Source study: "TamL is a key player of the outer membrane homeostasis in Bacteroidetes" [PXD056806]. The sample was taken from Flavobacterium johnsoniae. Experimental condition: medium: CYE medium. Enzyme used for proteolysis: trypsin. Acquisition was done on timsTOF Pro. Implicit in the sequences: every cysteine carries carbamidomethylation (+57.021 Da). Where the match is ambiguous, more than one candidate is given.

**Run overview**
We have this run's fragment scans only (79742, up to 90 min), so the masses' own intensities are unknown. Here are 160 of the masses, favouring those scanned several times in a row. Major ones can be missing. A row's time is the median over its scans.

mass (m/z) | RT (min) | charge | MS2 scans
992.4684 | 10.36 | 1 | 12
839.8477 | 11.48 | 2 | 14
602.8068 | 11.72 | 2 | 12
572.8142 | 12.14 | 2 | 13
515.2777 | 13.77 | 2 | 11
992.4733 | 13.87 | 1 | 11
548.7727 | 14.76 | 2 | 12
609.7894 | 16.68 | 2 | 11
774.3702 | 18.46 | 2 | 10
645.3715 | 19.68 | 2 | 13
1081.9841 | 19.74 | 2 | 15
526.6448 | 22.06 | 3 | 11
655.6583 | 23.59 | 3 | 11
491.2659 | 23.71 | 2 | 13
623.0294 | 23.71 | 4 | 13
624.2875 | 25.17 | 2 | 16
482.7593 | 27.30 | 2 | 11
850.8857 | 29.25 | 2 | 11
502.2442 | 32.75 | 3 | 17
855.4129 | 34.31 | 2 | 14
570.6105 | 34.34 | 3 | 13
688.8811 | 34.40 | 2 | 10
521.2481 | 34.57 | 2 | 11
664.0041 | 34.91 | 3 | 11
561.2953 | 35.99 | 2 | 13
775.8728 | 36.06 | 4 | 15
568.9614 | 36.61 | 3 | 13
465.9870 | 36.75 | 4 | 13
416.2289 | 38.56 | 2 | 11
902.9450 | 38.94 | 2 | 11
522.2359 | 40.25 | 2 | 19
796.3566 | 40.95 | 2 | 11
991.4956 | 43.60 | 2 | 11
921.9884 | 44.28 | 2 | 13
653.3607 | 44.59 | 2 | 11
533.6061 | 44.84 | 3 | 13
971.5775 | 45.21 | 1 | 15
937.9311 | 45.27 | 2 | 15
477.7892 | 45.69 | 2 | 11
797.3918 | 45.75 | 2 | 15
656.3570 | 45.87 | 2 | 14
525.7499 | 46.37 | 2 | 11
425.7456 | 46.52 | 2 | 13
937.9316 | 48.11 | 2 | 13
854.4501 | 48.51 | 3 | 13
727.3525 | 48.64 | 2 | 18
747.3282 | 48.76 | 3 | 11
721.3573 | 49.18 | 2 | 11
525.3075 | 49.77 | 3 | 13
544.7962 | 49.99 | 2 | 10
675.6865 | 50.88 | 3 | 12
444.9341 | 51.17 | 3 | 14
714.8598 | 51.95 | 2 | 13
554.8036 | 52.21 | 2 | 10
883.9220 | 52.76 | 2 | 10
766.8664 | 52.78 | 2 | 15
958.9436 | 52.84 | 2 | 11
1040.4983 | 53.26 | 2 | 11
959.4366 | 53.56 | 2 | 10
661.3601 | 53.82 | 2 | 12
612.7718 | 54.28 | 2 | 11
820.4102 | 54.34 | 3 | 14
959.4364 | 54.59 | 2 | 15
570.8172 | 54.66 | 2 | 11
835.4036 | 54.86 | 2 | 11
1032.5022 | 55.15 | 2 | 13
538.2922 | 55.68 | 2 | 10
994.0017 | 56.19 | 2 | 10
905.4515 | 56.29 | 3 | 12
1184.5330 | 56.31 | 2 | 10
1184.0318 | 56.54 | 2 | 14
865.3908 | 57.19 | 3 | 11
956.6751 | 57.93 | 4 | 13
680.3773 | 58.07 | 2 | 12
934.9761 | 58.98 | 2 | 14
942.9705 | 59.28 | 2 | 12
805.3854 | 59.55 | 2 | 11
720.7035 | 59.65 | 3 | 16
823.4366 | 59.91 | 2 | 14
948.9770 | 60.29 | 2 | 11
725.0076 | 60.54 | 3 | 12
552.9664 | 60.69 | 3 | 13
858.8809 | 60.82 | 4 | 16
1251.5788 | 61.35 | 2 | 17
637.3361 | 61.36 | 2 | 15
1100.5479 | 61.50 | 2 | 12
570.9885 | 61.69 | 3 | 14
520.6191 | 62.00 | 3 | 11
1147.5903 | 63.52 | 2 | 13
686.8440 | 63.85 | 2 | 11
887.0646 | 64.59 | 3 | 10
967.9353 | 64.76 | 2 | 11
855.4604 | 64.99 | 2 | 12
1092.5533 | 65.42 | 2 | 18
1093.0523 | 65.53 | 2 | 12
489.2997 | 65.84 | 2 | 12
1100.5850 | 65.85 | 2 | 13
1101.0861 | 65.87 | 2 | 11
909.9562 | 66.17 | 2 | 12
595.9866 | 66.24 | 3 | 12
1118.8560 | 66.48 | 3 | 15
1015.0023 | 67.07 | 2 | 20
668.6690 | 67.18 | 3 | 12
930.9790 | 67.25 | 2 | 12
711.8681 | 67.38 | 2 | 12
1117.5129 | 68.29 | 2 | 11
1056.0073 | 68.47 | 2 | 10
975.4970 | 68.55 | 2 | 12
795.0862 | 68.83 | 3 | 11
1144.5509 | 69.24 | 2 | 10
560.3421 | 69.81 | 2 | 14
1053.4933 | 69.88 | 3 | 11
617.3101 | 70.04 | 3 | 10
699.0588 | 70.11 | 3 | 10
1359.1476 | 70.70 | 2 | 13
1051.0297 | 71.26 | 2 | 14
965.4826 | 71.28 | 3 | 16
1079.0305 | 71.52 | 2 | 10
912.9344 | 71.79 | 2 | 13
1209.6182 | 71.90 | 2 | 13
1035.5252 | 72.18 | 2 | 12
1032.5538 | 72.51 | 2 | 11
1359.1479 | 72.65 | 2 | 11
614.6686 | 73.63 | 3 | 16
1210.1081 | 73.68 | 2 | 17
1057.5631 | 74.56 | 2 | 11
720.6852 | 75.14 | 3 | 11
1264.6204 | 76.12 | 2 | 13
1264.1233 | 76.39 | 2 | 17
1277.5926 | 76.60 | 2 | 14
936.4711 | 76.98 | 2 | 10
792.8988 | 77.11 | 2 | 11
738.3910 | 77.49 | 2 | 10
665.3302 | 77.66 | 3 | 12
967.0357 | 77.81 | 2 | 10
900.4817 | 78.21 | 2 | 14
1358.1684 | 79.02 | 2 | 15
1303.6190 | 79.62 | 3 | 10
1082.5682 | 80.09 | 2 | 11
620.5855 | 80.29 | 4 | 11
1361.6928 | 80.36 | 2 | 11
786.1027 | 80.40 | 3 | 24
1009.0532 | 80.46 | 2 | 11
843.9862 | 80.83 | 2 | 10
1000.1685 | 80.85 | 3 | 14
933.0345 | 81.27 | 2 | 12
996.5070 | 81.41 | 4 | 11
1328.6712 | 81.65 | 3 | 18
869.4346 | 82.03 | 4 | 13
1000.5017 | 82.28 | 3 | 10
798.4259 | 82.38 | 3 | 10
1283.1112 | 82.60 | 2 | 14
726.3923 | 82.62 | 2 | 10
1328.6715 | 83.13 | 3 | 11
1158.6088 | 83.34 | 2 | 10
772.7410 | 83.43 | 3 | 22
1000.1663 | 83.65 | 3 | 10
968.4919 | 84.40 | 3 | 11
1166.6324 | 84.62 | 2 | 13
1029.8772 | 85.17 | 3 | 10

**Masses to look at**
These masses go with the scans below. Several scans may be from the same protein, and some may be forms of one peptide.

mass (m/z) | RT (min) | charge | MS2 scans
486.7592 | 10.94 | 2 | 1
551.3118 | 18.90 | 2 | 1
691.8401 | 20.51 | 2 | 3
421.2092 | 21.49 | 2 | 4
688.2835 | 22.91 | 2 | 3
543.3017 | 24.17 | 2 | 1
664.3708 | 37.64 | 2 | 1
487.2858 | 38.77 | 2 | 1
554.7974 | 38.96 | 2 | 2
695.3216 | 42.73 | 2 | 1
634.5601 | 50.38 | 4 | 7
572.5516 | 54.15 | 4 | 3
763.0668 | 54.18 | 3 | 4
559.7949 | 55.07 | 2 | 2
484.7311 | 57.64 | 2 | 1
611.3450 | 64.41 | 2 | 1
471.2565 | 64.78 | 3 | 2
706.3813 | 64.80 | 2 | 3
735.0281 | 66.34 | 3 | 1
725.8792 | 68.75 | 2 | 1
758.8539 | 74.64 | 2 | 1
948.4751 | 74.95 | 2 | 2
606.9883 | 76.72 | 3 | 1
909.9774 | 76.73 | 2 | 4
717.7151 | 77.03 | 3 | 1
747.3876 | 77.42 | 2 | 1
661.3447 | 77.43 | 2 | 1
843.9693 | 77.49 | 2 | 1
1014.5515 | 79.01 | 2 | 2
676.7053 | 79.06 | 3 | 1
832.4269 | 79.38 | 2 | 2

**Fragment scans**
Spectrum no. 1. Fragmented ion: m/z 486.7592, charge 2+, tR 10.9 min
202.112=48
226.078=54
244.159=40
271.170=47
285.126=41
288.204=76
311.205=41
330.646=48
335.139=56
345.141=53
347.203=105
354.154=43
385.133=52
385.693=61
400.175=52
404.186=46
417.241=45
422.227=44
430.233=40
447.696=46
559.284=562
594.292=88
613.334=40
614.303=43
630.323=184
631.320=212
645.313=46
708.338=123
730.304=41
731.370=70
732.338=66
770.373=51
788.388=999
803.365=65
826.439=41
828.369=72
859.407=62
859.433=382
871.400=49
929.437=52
Candidates, best first: no peptide assigned

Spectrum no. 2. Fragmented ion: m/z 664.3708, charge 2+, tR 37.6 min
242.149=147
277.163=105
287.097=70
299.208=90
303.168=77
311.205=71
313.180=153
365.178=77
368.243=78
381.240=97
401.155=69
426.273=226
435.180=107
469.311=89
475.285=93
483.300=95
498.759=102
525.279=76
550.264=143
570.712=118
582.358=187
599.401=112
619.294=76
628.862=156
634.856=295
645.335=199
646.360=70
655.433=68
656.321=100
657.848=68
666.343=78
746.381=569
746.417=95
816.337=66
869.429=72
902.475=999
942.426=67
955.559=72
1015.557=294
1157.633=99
Candidates, best first:
1. VAAAIGVTGDAVQR (confidence 0.99)
From: Inosine-5'-monophosphate dehydrogenase (guaB, A0A1M7C5P0)
Fragment matches: y(6)+ at 645.335, y(7)+ at 746.381, y(9)+ at 902.475, y(10)+ at 1015.557, y(12)+ at 1157.633, b(3)+ at 242.149, b(5)+ at 426.273, b(6)+ at 483.300, b(7)+ at 582.358, y(7)-NH3++ at 365.178

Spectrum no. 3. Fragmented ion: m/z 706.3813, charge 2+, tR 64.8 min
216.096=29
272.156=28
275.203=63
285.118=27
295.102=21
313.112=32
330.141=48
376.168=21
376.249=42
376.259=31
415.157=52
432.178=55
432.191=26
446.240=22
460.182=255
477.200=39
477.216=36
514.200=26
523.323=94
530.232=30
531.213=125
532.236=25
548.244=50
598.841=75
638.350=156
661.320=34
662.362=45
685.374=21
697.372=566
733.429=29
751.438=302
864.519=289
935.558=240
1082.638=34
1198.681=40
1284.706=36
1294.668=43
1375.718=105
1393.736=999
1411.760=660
Candidates, best first:
1. QSNFAILDFTKK (confidence 0.99)
From: Phosphoenolpyruvate carboxykinase (ATP) (pckA, A5FK68)
Fragment matches: y(2)+ at 275.203, y(3)+ at 376.259, y(4)+ at 523.323, y(5)+ at 638.350, y(6)+ at 751.438, y(7)+ at 864.519, y(8)+ at 935.558, y(9)+ at 1082.638, y(10)++ at 598.841, b(2)+ at 216.096, b(3)+ at 330.141, b(4)+ at 477.216, b(5)+ at 548.244, b(6)+ at 661.320, y(6)-H2O+ at 733.429, b(3)-NH3+ at 313.112, b(4)-NH3+ at 460.182, b(5)-H2O+ at 530.232, b(5)-NH3+ at 531.213, p-H2O++ at 697.372, p+ at 1411.760, int NFAI at 446.240

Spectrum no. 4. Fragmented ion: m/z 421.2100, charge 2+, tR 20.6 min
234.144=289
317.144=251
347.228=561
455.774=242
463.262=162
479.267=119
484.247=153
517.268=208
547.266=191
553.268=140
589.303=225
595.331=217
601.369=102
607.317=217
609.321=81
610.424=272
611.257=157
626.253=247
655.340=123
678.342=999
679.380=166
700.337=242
Candidates, best first:
1. YAEMLSK (confidence 0.95)
From: Phosphoenolpyruvate carboxykinase (ATP) (pckA, A5FK68)
Fragment matches: y(2)+ at 234.144, y(3)+ at 347.228, y(5)+ at 607.317, y(6)+ at 678.342, y(5)-H2O+ at 589.303

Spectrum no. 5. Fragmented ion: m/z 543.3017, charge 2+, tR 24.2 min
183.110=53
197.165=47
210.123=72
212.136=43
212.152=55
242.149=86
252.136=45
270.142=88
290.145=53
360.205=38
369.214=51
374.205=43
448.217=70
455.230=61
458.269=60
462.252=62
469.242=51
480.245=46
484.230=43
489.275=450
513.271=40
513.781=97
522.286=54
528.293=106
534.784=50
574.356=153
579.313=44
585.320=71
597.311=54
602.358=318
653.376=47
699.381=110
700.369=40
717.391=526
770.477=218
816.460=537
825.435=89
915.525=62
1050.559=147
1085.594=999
Candidates, best first: unidentified

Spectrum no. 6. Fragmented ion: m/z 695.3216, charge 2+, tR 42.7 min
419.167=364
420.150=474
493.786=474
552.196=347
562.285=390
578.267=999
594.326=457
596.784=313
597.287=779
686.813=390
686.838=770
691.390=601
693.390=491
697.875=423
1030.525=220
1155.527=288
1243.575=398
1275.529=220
Candidates, best first: no confident match

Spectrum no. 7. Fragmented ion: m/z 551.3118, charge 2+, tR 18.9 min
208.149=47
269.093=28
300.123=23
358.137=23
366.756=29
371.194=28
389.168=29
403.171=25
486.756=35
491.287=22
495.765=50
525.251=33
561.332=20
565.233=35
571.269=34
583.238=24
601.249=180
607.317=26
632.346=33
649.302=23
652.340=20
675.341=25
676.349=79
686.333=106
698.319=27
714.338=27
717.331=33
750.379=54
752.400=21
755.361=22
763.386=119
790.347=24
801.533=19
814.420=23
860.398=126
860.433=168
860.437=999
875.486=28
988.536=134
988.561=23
Candidates, best first:
1. IKPSDATELK (confidence 0.99)
From: Acyl-CoA hydrolase (SAMN05444388_108166, A0A1M6PQ56)
Fragment matches: y(5)+ at 561.332, y(6)+ at 676.349, y(7)+ at 763.386, y(8)+ at 860.437, y(9)+ at 988.536, int PSDATE at 601.249

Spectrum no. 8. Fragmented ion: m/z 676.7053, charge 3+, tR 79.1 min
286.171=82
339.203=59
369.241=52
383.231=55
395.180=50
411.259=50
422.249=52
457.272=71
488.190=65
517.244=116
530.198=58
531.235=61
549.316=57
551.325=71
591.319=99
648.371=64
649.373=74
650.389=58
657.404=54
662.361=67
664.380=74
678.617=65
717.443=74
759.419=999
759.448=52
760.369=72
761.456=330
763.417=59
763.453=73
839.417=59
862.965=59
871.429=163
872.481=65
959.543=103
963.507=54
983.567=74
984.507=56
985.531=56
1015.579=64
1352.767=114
Candidates, best first:
1. SVVPLISGTACAIPAIMATR (confidence 0.90)
From: Ferrous iron transport protein B (SAMN05444388_108139, A0A1M5RGG4)
Fragment matches: y(5)+ at 591.319, y(6)+ at 662.361, y(7)+ at 759.419, y(8)+ at 872.481, b(3)+ at 286.171, b(4)+ at 383.231, y(17)-H2O++ at 862.965, int PLIS at 411.259

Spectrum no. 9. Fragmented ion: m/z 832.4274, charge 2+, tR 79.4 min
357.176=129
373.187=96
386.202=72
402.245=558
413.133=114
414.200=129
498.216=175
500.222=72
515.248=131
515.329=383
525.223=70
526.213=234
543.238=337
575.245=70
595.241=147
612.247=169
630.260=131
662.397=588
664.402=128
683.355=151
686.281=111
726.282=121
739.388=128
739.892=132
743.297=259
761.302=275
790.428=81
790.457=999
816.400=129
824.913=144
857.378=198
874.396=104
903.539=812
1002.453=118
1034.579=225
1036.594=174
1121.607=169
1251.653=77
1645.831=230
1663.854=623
Candidates, best first:
1. GELNESMLQFIGGLR (confidence 0.99)
From: Inosine-5'-monophosphate dehydrogenase (guaB, A0A1M7C5P0)
Fragment matches: y(4)+ at 402.245, y(5)+ at 515.329, y(6)+ at 662.397, y(7)+ at 790.457, y(8)+ at 903.539, y(9)+ at 1034.579, y(10)+ at 1121.607, y(13)++ at 739.388, b(4)+ at 414.200, b(5)+ at 543.238, b(8)+ at 874.396, b(9)+ at 1002.453, b(5)-NH3+ at 526.213, b(7)-H2O+ at 743.297, a(4)+ at 386.202, a(5)+ at 515.248, p+ at 1663.854, int ELN at 357.176, int MLQ at 373.187, y(13)++ 13C at 739.892

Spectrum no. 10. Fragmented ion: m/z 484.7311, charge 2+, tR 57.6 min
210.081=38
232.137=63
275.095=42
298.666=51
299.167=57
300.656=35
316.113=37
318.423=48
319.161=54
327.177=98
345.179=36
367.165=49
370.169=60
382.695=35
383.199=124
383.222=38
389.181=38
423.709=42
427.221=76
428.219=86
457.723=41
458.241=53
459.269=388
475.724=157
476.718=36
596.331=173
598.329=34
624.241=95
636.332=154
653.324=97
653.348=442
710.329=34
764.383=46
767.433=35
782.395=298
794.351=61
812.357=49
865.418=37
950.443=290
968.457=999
Candidates, best first:
1. DAEGHNLGR (confidence 0.99)
From: Large ribosomal subunit protein uL13 (rplM, A0A1M5GAA6)
Fragment matches: y(2)+ at 232.137, y(4)+ at 459.269, y(5)+ at 596.331, y(5)++ at 298.666, y(6)+ at 653.348, y(6)++ at 327.177, y(7)+ at 782.395, y(8)++ at 427.221, b(3)+ at 316.113, b(6)+ at 624.241, b(8)+ at 794.351, y(6)-NH3+ at 636.332, y(7)-H2O+ at 764.383, y(7)-H2O++ at 382.695, p-H2O++ at 475.724, p+ at 968.457

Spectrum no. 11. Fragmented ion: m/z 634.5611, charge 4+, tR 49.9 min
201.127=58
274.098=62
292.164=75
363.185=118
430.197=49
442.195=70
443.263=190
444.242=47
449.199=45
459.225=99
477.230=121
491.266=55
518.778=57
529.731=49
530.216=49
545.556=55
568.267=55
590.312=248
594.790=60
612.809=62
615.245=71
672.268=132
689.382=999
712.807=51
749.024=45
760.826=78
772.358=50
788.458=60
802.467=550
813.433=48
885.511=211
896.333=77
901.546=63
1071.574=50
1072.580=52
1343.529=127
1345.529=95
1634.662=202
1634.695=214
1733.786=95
Candidates, best first:
1. YKPSYTPHVDCGDNVIVINSEK (confidence 0.90)
From: Large ribosomal subunit protein uL13 (rplM, A0A1M5GAA6)
Fragment matches: y(3)+ at 363.185, y(4)+ at 477.230, y(5)+ at 590.312, y(6)+ at 689.382, y(7)+ at 802.467, y(8)+ at 901.546, b(2)+ at 292.164, b(10)++ at 594.790, b(13)++ at 760.826, b(14)+ at 1634.695, b(15)+ at 1733.786, b(4)-NH3+ at 459.225

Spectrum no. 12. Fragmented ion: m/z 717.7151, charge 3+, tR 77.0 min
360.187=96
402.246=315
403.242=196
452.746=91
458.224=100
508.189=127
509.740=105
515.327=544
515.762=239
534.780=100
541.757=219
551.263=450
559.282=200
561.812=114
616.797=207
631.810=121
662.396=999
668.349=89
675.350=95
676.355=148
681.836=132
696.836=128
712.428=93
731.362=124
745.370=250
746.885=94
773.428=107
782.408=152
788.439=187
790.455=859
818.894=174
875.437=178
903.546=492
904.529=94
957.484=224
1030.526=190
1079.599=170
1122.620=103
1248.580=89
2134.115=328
Compared with scan 9, this peptide measures about 487.28 Da heavier. The peaks in common include that scan's y(4)+, y(5)+, y(6)+, y(7)+ and y(8)+. Shifted by that mass: scan 9's b(5)+ to 1030.526 (b(9)+ here).
Candidates, best first:
1. VPYKGELNESMLQFIGGLR (confidence 0.90)
From: Inosine-5'-monophosphate dehydrogenase (guaB, A0A1M7C5P0)
Fragment matches: y(4)+ at 402.246, y(5)+ at 515.327, y(6)+ at 662.396, y(7)+ at 790.455, y(8)+ at 903.546, b(3)+ at 360.187, b(9)+ at 1030.526, b(9)++ at 515.762, b(10)++ at 559.282, b(11)+ at 1248.580, b(13)++ at 745.370, b(14)++ at 818.894, b(15)++ at 875.437, y(7)-NH3+ at 773.428

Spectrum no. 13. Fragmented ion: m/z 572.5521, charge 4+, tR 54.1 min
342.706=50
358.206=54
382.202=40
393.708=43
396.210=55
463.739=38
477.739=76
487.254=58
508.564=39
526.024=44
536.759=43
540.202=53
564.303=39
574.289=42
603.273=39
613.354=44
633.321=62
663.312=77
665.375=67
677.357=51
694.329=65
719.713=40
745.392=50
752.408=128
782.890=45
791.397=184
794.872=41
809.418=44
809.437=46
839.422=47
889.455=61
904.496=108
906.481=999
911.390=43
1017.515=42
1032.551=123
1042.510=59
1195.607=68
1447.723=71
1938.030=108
Candidates, best first:
1. VSYPITHIDNIQPGSIGHNPK (confidence 0.90)
From: Phosphoenolpyruvate carboxykinase (ATP) (pckA, A5FK68)
Fragment matches: y(3)+ at 358.206, y(6)+ at 665.375, y(7)+ at 752.408, y(8)+ at 809.418, y(9)+ at 906.481, y(14)++ at 745.392, y(18)+ at 1938.030, y(19)++++ at 526.024, y(8)-H2O++ at 396.210, y(9)-NH3+ at 889.455, y(10)-NH3+ at 1017.515

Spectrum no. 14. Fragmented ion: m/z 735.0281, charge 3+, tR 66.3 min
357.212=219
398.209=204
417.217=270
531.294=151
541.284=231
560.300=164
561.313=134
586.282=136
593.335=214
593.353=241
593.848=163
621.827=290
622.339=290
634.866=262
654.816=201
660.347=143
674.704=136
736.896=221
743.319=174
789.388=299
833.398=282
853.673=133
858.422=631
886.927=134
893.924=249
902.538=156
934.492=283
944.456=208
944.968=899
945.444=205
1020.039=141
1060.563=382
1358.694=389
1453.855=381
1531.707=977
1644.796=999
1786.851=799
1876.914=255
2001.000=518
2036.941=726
Candidates, best first:
1. AMITAALN[Deamidated]GELDNVEYVNHK (confidence 0.80)
2. AMITAALNGELDN[Deamidated]VEYVNHK (confidence 0.10)
From: Phosphoenolpyruvate carboxykinase (ATP) (pckA, A5FK68)
Fragment matches (best match): y(3)+ at 398.209, y(5)+ at 660.347, y(6)+ at 789.388, y(13)+ at 1531.707, y(14)+ at 1644.796, y(15)++ at 858.422, y(16)+ at 1786.851, y(16)++ at 893.924, y(17)++ at 944.456, y(18)+ at 2001.000, b(4)+ at 417.217, b(6)-H2O+ at 541.284, int ITAA at 357.212

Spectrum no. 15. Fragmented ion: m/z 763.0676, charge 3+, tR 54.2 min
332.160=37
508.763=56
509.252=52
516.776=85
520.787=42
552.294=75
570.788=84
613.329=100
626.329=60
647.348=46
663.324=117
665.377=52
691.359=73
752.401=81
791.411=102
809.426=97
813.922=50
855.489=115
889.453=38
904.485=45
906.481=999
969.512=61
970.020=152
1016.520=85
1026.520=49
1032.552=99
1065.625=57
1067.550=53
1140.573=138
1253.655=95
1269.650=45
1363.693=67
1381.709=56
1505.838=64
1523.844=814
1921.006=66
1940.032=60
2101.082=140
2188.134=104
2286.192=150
Same neutral mass as scan 13, in a different charge state and at about the same time. The peaks in common include scan 13's y(6)+, y(7)+, y(8)+ and y(9)+.
Candidates, best first:
1. VSYPITHIDNIQPGSIGHNPK (confidence 0.99)
From: Phosphoenolpyruvate carboxykinase (ATP) (pckA, A5FK68)
Fragment matches: y(5)+ at 552.294, y(6)+ at 665.377, y(7)+ at 752.401, y(8)+ at 809.426, y(9)+ at 906.481, y(15)++ at 813.922, y(18)++ at 969.512, y(19)+ at 2101.082, y(20)+ at 2188.134, b(9)+ at 1026.520, b(10)+ at 1140.573, b(10)++ at 570.788, b(11)+ at 1253.655, b(12)+ at 1381.709, b(12)++ at 691.359, y(8)-H2O+ at 791.411, y(9)-NH3+ at 889.453, y(10)-H2O+ at 1016.520, y(10)-H2O++ at 508.763, y(10)-NH3++ at 509.252, y(18)-NH3+ at 1921.006, b(3)-H2O+ at 332.160, b(12)-H2O+ at 1363.693

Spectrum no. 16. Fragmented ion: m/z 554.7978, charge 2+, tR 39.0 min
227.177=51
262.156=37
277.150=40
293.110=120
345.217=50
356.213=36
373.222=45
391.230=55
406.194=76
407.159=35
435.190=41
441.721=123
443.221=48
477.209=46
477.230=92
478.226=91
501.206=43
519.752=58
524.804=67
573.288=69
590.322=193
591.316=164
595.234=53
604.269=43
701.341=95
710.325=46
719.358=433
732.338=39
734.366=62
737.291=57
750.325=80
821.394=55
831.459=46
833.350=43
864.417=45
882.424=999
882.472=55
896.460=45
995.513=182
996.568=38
Candidates, best first:
1. ILYEISENK (confidence 0.99)
From: GCN5-related N-acetyltransferase (Fjoh_2015, A5FIB9)
Fragment matches: y(4)+ at 477.230, y(5)+ at 590.322, y(6)+ at 719.358, y(7)+ at 882.424, y(7)++ at 441.721, y(8)+ at 995.513, b(2)+ at 227.177, y(5)-NH3+ at 573.288, y(6)-H2O+ at 701.341, y(7)-H2O+ at 864.417

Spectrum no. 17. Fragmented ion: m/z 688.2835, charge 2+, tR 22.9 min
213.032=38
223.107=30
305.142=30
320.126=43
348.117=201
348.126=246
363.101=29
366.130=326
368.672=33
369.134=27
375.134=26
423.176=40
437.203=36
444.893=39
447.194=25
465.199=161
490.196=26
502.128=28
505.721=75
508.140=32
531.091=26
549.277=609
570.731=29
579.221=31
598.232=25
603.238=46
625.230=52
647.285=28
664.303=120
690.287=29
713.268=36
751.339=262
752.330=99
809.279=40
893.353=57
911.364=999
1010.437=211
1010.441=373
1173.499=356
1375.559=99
Candidates, best first:
1. DSYVCSDPNYR (confidence 0.99)
From: Phosphoenolpyruvate carboxykinase (ATP) (pckA, A5FK68)
Fragment matches: y(4)+ at 549.277, y(5)+ at 664.303, y(6)+ at 751.339, y(7)+ at 911.364, y(8)+ at 1010.437, y(8)++ at 505.721, y(9)+ at 1173.499, b(3)+ at 366.130, b(4)+ at 465.199, b(5)+ at 625.230, y(5)-NH3+ at 647.285, y(7)-H2O+ at 893.353, b(3)-H2O+ at 348.117, b(7)-H2O+ at 809.279, a(4)+ at 437.203, p+ at 1375.559, int DPNY at 490.196

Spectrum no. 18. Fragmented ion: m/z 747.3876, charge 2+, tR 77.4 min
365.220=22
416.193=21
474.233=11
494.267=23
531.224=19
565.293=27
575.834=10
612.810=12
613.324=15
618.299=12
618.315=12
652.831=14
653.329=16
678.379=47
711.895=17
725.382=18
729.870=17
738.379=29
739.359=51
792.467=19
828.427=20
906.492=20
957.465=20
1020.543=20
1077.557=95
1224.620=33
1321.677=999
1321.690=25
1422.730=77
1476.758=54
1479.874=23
Candidates, best first:
1. ATPFGNDLLAEFAK (confidence 0.99)
From: Type I phosphodiesterase/nucleotide pyrophosphatase (Fjoh_0023, A5FP14)
Fragment matches: y(3)+ at 365.220, y(4)+ at 494.267, y(5)+ at 565.293, y(6)+ at 678.379, y(8)+ at 906.492, y(9)+ at 1020.543, y(10)+ at 1077.557, y(11)+ at 1224.620, y(11)++ at 612.810, y(12)+ at 1321.677, y(13)+ at 1422.730, b(5)+ at 474.233, y(12)-NH3++ at 652.831, p-H2O++ at 738.379, int PFGN at 416.193, y(12)-NH3++ 13C at 653.329

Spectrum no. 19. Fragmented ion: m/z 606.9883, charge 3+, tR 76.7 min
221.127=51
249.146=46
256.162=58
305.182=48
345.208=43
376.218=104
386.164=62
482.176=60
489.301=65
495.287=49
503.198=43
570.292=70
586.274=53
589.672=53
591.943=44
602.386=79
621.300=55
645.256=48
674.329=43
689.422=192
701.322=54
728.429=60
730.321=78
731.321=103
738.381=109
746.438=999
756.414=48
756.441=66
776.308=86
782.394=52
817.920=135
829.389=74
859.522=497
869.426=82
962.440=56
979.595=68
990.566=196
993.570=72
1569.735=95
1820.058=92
Candidates, best first:
1. AIAAGADCVMLGSLLAGTK (confidence 0.99)
From: Inosine-5'-monophosphate dehydrogenase (guaB, A0A1M7C5P0)
Fragment matches: y(3)+ at 305.182, y(4)+ at 376.218, y(5)+ at 489.301, y(6)+ at 602.386, y(7)+ at 689.422, y(7)++ at 345.208, y(8)+ at 746.438, y(9)+ at 859.522, y(10)+ at 990.566, y(16)++ at 782.394, y(17)++ at 817.920, b(3)+ at 256.162, b(7)+ at 570.292, b(8)+ at 730.321, b(9)+ at 829.389, y(8)-H2O+ at 728.429, y(13)-NH3++ at 674.329

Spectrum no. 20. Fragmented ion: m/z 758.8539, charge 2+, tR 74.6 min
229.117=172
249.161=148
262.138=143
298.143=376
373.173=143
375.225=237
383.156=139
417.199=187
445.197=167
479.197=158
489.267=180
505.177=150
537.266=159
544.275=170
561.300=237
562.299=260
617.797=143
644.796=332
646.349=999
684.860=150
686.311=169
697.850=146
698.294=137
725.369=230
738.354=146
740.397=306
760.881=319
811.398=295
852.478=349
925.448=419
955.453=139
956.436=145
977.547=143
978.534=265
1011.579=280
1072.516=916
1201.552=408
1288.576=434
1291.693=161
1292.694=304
Candidates, best first:
1. DLSEFNSYWLDK (confidence 0.99)
From: Nucleotidyl transferase (Fjoh_0349, A5FN27)
Fragment matches: y(2)+ at 262.138, y(3)+ at 375.225, y(4)+ at 561.300, y(6)+ at 811.398, y(7)+ at 925.448, y(8)+ at 1072.516, y(9)+ at 1201.552, y(10)+ at 1288.576, y(10)++ at 644.796, b(2)+ at 229.117, b(4)+ at 445.197, y(4)-NH3+ at 544.275, b(3)-H2O+ at 298.143, a(4)+ at 417.199

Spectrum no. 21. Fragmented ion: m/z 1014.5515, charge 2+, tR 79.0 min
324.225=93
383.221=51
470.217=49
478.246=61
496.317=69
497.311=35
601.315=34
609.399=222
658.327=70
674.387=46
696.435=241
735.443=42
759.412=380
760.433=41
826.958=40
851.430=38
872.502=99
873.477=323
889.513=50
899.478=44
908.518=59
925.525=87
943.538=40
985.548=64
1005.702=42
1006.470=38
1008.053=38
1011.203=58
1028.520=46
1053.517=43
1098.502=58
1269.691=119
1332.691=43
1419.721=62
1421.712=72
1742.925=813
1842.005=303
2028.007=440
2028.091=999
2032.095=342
Candidates, best first:
1. SVVPLISGTACAIPAIMATR (confidence 0.99)
From: Ferrous iron transport protein B (SAMN05444388_108139, A0A1M5RGG4)
Fragment matches: y(4)+ at 478.246, y(7)+ at 759.412, y(8)+ at 872.502, y(9)+ at 943.538, y(13)+ at 1332.691, y(14)+ at 1419.721, y(17)+ at 1742.925, y(18)+ at 1842.005, b(4)+ at 383.221, b(5)+ at 496.317, b(6)+ at 609.399, b(7)+ at 696.435, b(10)+ at 925.525, b(13)+ at 1269.691, y(13)-NH3++ at 658.327, b(8)-H2O+ at 735.443

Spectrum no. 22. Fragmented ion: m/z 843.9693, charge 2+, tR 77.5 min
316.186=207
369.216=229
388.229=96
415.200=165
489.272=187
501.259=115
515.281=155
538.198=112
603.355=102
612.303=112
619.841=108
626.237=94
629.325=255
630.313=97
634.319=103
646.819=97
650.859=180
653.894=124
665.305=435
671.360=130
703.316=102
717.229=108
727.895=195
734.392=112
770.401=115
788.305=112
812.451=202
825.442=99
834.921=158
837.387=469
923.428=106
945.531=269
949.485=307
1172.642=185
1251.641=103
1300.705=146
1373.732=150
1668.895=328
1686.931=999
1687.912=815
Candidates, best first:
1. TITAQNITEILNLDK (confidence 0.90)
From: GCN5-related N-acetyltransferase (Fjoh_2015, A5FIB9)
Fragment matches: y(4)+ at 489.272, y(8)+ at 945.531, y(10)+ at 1172.642, y(11)+ at 1300.705, y(11)++ at 650.859, b(3)+ at 316.186, b(5)+ at 515.281, b(6)+ at 629.325, y(13)-H2O++ at 727.895, b(4)-H2O+ at 369.216, b(6)-NH3+ at 612.303, b(8)-H2O+ at 825.442, p+ at 1686.931

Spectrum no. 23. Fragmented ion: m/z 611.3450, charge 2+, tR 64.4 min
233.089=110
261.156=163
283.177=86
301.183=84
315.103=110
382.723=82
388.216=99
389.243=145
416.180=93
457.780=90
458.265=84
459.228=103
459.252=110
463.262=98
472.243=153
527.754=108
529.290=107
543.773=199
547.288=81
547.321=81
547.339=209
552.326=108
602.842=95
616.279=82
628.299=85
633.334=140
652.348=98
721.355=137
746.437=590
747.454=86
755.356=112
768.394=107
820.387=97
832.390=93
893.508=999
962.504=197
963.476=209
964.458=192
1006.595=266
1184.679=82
Candidates, best first:
1. NTLFAQSISLK (confidence 0.99)
From: Phosphoenolpyruvate carboxykinase (ATP) (pckA, A5FK68)
Fragment matches: y(5)+ at 547.339, y(7)+ at 746.437, y(8)+ at 893.508, y(9)+ at 1006.595, b(5)+ at 547.288, b(9)+ at 962.504, b(4)-NH3+ at 459.228, a(3)+ at 301.183, p-NH3++ at 602.842

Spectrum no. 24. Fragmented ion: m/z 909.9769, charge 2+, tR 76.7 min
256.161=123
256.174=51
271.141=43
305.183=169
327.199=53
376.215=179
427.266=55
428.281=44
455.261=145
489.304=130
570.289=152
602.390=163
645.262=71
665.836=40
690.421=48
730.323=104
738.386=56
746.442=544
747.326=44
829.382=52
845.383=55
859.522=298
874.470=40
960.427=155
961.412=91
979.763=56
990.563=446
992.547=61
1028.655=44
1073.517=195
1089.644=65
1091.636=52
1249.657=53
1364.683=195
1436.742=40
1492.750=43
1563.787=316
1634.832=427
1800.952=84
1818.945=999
Same neutral mass as scan 19, in a different charge state and at about the same time. Recurring here: that scan's b(9)+, y(3)+, y(4)+, y(5)+, y(6)+, y(8)+, y(9)+ and y(10)+.
Candidates, best first:
1. AIAAGADCVMLGSLLAGTK (confidence 0.99)
From: Inosine-5'-monophosphate dehydrogenase (guaB, A0A1M7C5P0)
Fragment matches: y(3)+ at 305.183, y(4)+ at 376.215, y(5)+ at 489.304, y(6)+ at 602.390, y(8)+ at 746.442, y(9)+ at 859.522, y(10)+ at 990.563, y(11)+ at 1089.644, y(12)+ at 1249.657, y(13)+ at 1364.683, y(15)+ at 1492.750, y(16)+ at 1563.787, y(17)+ at 1634.832, y(18)++ at 874.470, b(3)+ at 256.161, b(4)+ at 327.199, b(6)+ at 455.261, b(7)+ at 570.289, b(8)+ at 730.323, b(9)+ at 829.382, b(10)+ at 960.427, b(11)+ at 1073.517, a(6)+ at 427.266, p+ at 1818.945, int AAGA at 271.141

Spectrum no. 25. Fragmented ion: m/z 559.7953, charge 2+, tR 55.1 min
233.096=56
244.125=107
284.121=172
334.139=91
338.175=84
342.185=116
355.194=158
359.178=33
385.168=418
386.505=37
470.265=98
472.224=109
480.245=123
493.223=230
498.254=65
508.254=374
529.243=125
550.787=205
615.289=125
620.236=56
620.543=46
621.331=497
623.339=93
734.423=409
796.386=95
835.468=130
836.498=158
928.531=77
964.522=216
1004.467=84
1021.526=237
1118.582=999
Candidates, best first:
1. PGETIIFEGR (confidence 0.99)
From: Inosine-5'-monophosphate dehydrogenase (guaB, A0A1M7C5P0)
Fragment matches: y(4)+ at 508.254, y(5)+ at 621.331, y(6)+ at 734.423, y(7)+ at 835.468, y(8)+ at 964.522, y(9)+ at 1021.526, b(3)+ at 284.121, b(4)+ at 385.168, b(5)+ at 498.254, b(5)-H2O+ at 480.245, p-H2O++ at 550.787, p+ at 1118.582, int FEG at 334.139

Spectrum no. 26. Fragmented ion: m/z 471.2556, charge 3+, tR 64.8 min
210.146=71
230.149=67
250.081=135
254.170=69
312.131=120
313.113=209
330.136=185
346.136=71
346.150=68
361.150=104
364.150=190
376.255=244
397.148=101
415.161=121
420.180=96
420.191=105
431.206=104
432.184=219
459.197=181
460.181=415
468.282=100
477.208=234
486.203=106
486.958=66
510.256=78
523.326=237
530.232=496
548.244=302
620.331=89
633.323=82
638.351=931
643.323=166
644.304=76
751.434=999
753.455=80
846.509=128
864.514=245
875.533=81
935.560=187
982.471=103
Same neutral mass as scan 3, at another charge and at about the same time. Shared peaks include scan 3's b(4)+, b(5)+, y(3)+, y(4)+, y(5)+, y(6)+, y(7)+ and y(8)+.
Candidates, best first:
1. QSNFAILDFTKK (confidence 0.99)
From: Phosphoenolpyruvate carboxykinase (ATP) (pckA, A5FK68)
Fragment matches: y(3)+ at 376.255, y(4)+ at 523.326, y(5)+ at 638.351, y(6)+ at 751.434, y(7)+ at 864.514, y(8)+ at 935.560, y(8)++ at 468.282, b(3)+ at 330.136, b(4)+ at 477.208, b(5)+ at 548.244, b(11)++ at 633.323, y(5)-H2O+ at 620.331, y(7)-H2O+ at 846.509, b(3)-H2O+ at 312.131, b(3)-NH3+ at 313.113, b(4)-H2O+ at 459.197, b(4)-NH3+ at 460.181, b(5)-H2O+ at 530.232, b(6)-H2O+ at 643.323, b(6)-NH3+ at 644.304, int TK at 230.149, int DFT at 364.150

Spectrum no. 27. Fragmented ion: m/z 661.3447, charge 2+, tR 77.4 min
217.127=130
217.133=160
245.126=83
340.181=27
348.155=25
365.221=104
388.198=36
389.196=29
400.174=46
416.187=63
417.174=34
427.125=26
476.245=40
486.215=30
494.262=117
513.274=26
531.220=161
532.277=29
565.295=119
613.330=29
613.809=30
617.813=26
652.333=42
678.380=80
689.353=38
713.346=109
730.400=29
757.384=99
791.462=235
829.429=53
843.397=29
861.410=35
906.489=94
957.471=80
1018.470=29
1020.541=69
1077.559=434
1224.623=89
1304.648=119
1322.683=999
Against scan 18, this peptide measures about 172.09 Da lighter. The peaks in common include scan 18's y(3)+, y(4)+, y(5)+, y(6)+, y(8)+, y(9)+, y(10)+ and y(11)+.
Candidates, best first:
1. PFGNDLLAEFAK (confidence 0.99)
From: Type I phosphodiesterase/nucleotide pyrophosphatase (Fjoh_0023, A5FP14)
Fragment matches: y(3)+ at 365.221, y(4)+ at 494.262, y(5)+ at 565.295, y(6)+ at 678.380, y(7)+ at 791.462, y(8)+ at 906.489, y(9)+ at 1020.541, y(10)+ at 1077.559, y(11)+ at 1224.623, b(2)+ at 245.126, b(4)+ at 416.187, b(5)+ at 531.220, b(7)+ at 757.384, b(9)+ at 957.471, y(4)-H2O+ at 476.245, a(2)+ at 217.133, a(4)+ at 388.198, p-H2O++ at 652.333, int AEF at 348.155

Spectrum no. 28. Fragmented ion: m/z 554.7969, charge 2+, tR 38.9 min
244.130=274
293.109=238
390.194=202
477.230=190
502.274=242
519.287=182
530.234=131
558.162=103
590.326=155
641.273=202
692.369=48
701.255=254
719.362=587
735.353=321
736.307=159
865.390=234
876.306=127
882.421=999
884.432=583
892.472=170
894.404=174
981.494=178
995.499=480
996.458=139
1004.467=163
Same precursor as scan 16 and at about the same time. The peaks in common include scan 16's y(4)+, y(5)+, y(6)+, y(7)+ and y(8)+.
Candidates, best first:
1. ILYEISENK (confidence 0.99)
From: GCN5-related N-acetyltransferase (Fjoh_2015, A5FIB9)
Fragment matches: y(3)+ at 390.194, y(4)+ at 477.230, y(5)+ at 590.326, y(6)+ at 719.362, y(7)+ at 882.421, y(8)+ at 995.499, b(4)+ at 519.287, y(2)-NH3+ at 244.130, y(7)-NH3+ at 865.390

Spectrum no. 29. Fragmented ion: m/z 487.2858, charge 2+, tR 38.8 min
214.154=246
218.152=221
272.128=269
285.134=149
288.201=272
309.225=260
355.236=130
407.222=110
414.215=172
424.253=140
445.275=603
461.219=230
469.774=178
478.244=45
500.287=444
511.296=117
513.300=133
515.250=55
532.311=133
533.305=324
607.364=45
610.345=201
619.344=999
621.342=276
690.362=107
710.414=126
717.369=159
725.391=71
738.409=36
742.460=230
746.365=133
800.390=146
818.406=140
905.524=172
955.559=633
Candidates, best first:
1. QLLSSLNAK (confidence 0.98)
From: GCN5-related N-acetyltransferase (Fjoh_2015, A5FIB9)
Fragment matches: y(2)+ at 218.152, y(4)+ at 445.275, y(5)+ at 532.311, y(6)+ at 619.344, b(3)+ at 355.236, b(4)-H2O+ at 424.253, a(2)+ at 214.154

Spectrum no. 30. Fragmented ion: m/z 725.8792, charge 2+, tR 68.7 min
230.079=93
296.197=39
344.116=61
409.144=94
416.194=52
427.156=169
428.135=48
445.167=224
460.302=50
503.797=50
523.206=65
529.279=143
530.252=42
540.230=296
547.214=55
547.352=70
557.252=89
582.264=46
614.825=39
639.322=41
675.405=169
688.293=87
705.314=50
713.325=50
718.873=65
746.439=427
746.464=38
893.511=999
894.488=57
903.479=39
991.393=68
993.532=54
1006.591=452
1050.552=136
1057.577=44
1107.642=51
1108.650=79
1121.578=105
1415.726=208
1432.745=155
Compared with scan 23, the neutral mass is about 229.07 Da heavier. Shared peaks include scan 23's y(5)+, y(7)+, y(8)+ and y(9)+.
Candidates, best first:
1. DNNTLFAQSISLK (confidence 0.99)
From: Phosphoenolpyruvate carboxykinase (ATP) (pckA, A5FK68)
Fragment matches: y(5)+ at 547.352, y(6)+ at 675.405, y(7)+ at 746.439, y(8)+ at 893.511, y(9)+ at 1006.591, y(9)++ at 503.797, y(10)+ at 1107.642, b(2)+ at 230.079, b(3)+ at 344.116, b(4)+ at 445.167, b(6)+ at 705.314, b(4)-H2O+ at 427.156, b(4)-NH3+ at 428.135, b(6)-NH3+ at 688.293

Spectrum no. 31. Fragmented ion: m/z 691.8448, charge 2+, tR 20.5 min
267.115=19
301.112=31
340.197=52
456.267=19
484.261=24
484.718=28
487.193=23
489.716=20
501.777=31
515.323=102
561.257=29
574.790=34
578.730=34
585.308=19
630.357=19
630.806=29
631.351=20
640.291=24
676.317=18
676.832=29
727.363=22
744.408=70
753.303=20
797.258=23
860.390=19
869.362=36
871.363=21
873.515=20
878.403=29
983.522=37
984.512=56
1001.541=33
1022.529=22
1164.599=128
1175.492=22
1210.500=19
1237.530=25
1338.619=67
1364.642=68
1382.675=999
Candidates, best first:
1. SMYEKNDAGVIR (confidence 0.90)
From: Type I phosphodiesterase/nucleotide pyrophosphatase (Fjoh_0023, A5FP14)
Fragment matches: y(5)+ at 515.323, y(6)+ at 630.357, y(7)+ at 744.408, y(9)+ at 1001.541, y(10)+ at 1164.599, y(7)-NH3+ at 727.363, y(9)-H2O+ at 983.522, y(9)-NH3+ at 984.512, p+ at 1382.675

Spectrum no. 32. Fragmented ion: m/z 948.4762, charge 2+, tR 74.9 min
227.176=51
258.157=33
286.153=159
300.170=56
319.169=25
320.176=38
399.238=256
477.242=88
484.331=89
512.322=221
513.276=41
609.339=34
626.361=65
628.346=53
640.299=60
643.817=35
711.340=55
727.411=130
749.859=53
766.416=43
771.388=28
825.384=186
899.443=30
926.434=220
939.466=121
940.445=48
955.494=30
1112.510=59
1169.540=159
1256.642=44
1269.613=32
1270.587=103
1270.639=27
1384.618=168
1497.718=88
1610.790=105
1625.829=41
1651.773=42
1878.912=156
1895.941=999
Candidates, best first:
1. VWLINTGWTGGAYGTGSR (confidence 0.99)
From: Phosphoenolpyruvate carboxykinase (ATP) (pckA, A5FK68)
Fragment matches: y(3)+ at 319.169, y(5)+ at 477.242, y(6)+ at 640.299, y(7)+ at 711.340, y(9)+ at 825.384, y(10)+ at 926.434, y(11)+ at 1112.510, y(12)+ at 1169.540, y(13)+ at 1270.587, y(14)+ at 1384.618, y(15)+ at 1497.718, y(16)+ at 1610.790, b(2)+ at 286.153, b(3)+ at 399.238, b(4)+ at 512.322, b(5)+ at 626.361, b(6)+ at 727.411, b(12)+ at 1256.642, b(5)-NH3+ at 609.339, b(7)-H2O+ at 766.416, a(2)+ at 258.157, a(4)+ at 484.331, p-H2O++ at 939.466, p+ at 1895.941, int LI at 227.176, int WL at 300.170

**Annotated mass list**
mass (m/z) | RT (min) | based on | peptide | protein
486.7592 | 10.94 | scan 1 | unassigned | -
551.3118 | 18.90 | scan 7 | IKPSDATELK | Acyl-CoA hydrolase (A0A1M6PQ56)
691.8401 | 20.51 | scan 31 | SMYEKNDAGVIR | Type I phosphodiesterase/nucleotide pyrophosphatase (A5FP14)
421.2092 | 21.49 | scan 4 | YAEMLSK | pckA
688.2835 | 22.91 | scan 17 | DSYVCSDPNYR | pckA
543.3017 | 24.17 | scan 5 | unassigned | -
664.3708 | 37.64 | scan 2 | VAAAIGVTGDAVQR | guaB
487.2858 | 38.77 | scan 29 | QLLSSLNAK | GCN5-related N-acetyltransferase (A5FIB9)
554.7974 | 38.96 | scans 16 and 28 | ILYEISENK | GCN5-related N-acetyltransferase (A5FIB9)
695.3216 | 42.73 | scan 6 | unassigned | -
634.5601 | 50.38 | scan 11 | YKPSYTPHVDCGDNVIVINSEK | rplM
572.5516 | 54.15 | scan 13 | VSYPITHIDNIQPGSIGHNPK | pckA
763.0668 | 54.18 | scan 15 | VSYPITHIDNIQPGSIGHNPK | pckA
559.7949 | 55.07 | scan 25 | PGETIIFEGR | guaB
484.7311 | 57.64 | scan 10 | DAEGHNLGR | rplM
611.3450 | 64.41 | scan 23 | NTLFAQSISLK | pckA
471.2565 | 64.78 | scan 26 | QSNFAILDFTKK | pckA
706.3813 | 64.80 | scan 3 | QSNFAILDFTKK | pckA
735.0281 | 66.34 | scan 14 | AMITAALN[Deamidated]GELDNVEYVNHK (site uncertain) | pckA
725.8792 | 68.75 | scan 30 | DNNTLFAQSISLK | pckA
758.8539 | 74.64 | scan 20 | DLSEFNSYWLDK | Nucleotidyl transferase (A5FN27)
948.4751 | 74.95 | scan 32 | VWLINTGWTGGAYGTGSR | pckA
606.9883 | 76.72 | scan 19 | AIAAGADCVMLGSLLAGTK | guaB
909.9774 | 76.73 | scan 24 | AIAAGADCVMLGSLLAGTK | guaB
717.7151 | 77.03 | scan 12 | VPYKGELNESMLQFIGGLR | guaB
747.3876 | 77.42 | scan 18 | ATPFGNDLLAEFAK | Type I phosphodiesterase/nucleotide pyrophosphatase (A5FP14)
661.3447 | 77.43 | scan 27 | PFGNDLLAEFAK | Type I phosphodiesterase/nucleotide pyrophosphatase (A5FP14)
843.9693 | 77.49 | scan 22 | TITAQNITEILNLDK | GCN5-related N-acetyltransferase (A5FIB9)
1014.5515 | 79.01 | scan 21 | SVVPLISGTACAIPAIMATR | Ferrous iron transport protein B (A0A1M5RGG4)
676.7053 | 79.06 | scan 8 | SVVPLISGTACAIPAIMATR | Ferrous iron transport protein B (A0A1M5RGG4)
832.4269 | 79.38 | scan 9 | GELNESMLQFIGGLR | guaB

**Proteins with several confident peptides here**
- Scans 2, 9, 12, 19, 24 and 25: 5 peptides of Inosine-5'-monophosphate dehydrogenase (guaB, A0A1M7C5P0). These scans cover residues 223-236, 353-371, 374-383 and 425-443 of its 490 residues.
- Scans 3, 4, 13, 14, 15, 17, 23, 26, 30 and 32: 8 peptides of Phosphoenolpyruvate carboxykinase (ATP) (pckA, A5FK68). These scans cover residues 2-14, 111-121, 175-186, 325-345, 411-417, 426-443 and 451-470 of its 534 residues.
- Scans 10 and 11: 2 peptides of Large ribosomal subunit protein uL13 (rplM, A0A1M5GAA6). These scans cover residues 24-32 and 45-66 of its 151 residues.
- Scans 16, 22, 28 and 29: 3 peptides of GCN5-related N-acetyltransferase (Fjoh_2015, A5FIB9). These scans cover residues 38-61 and 99-107 of its 306 residues.
- Scans 18, 27 and 31: 3 peptides of Type I phosphodiesterase/nucleotide pyrophosphatase (Fjoh_0023, A5FP14). These scans cover residues 247-272 of its 539 residues.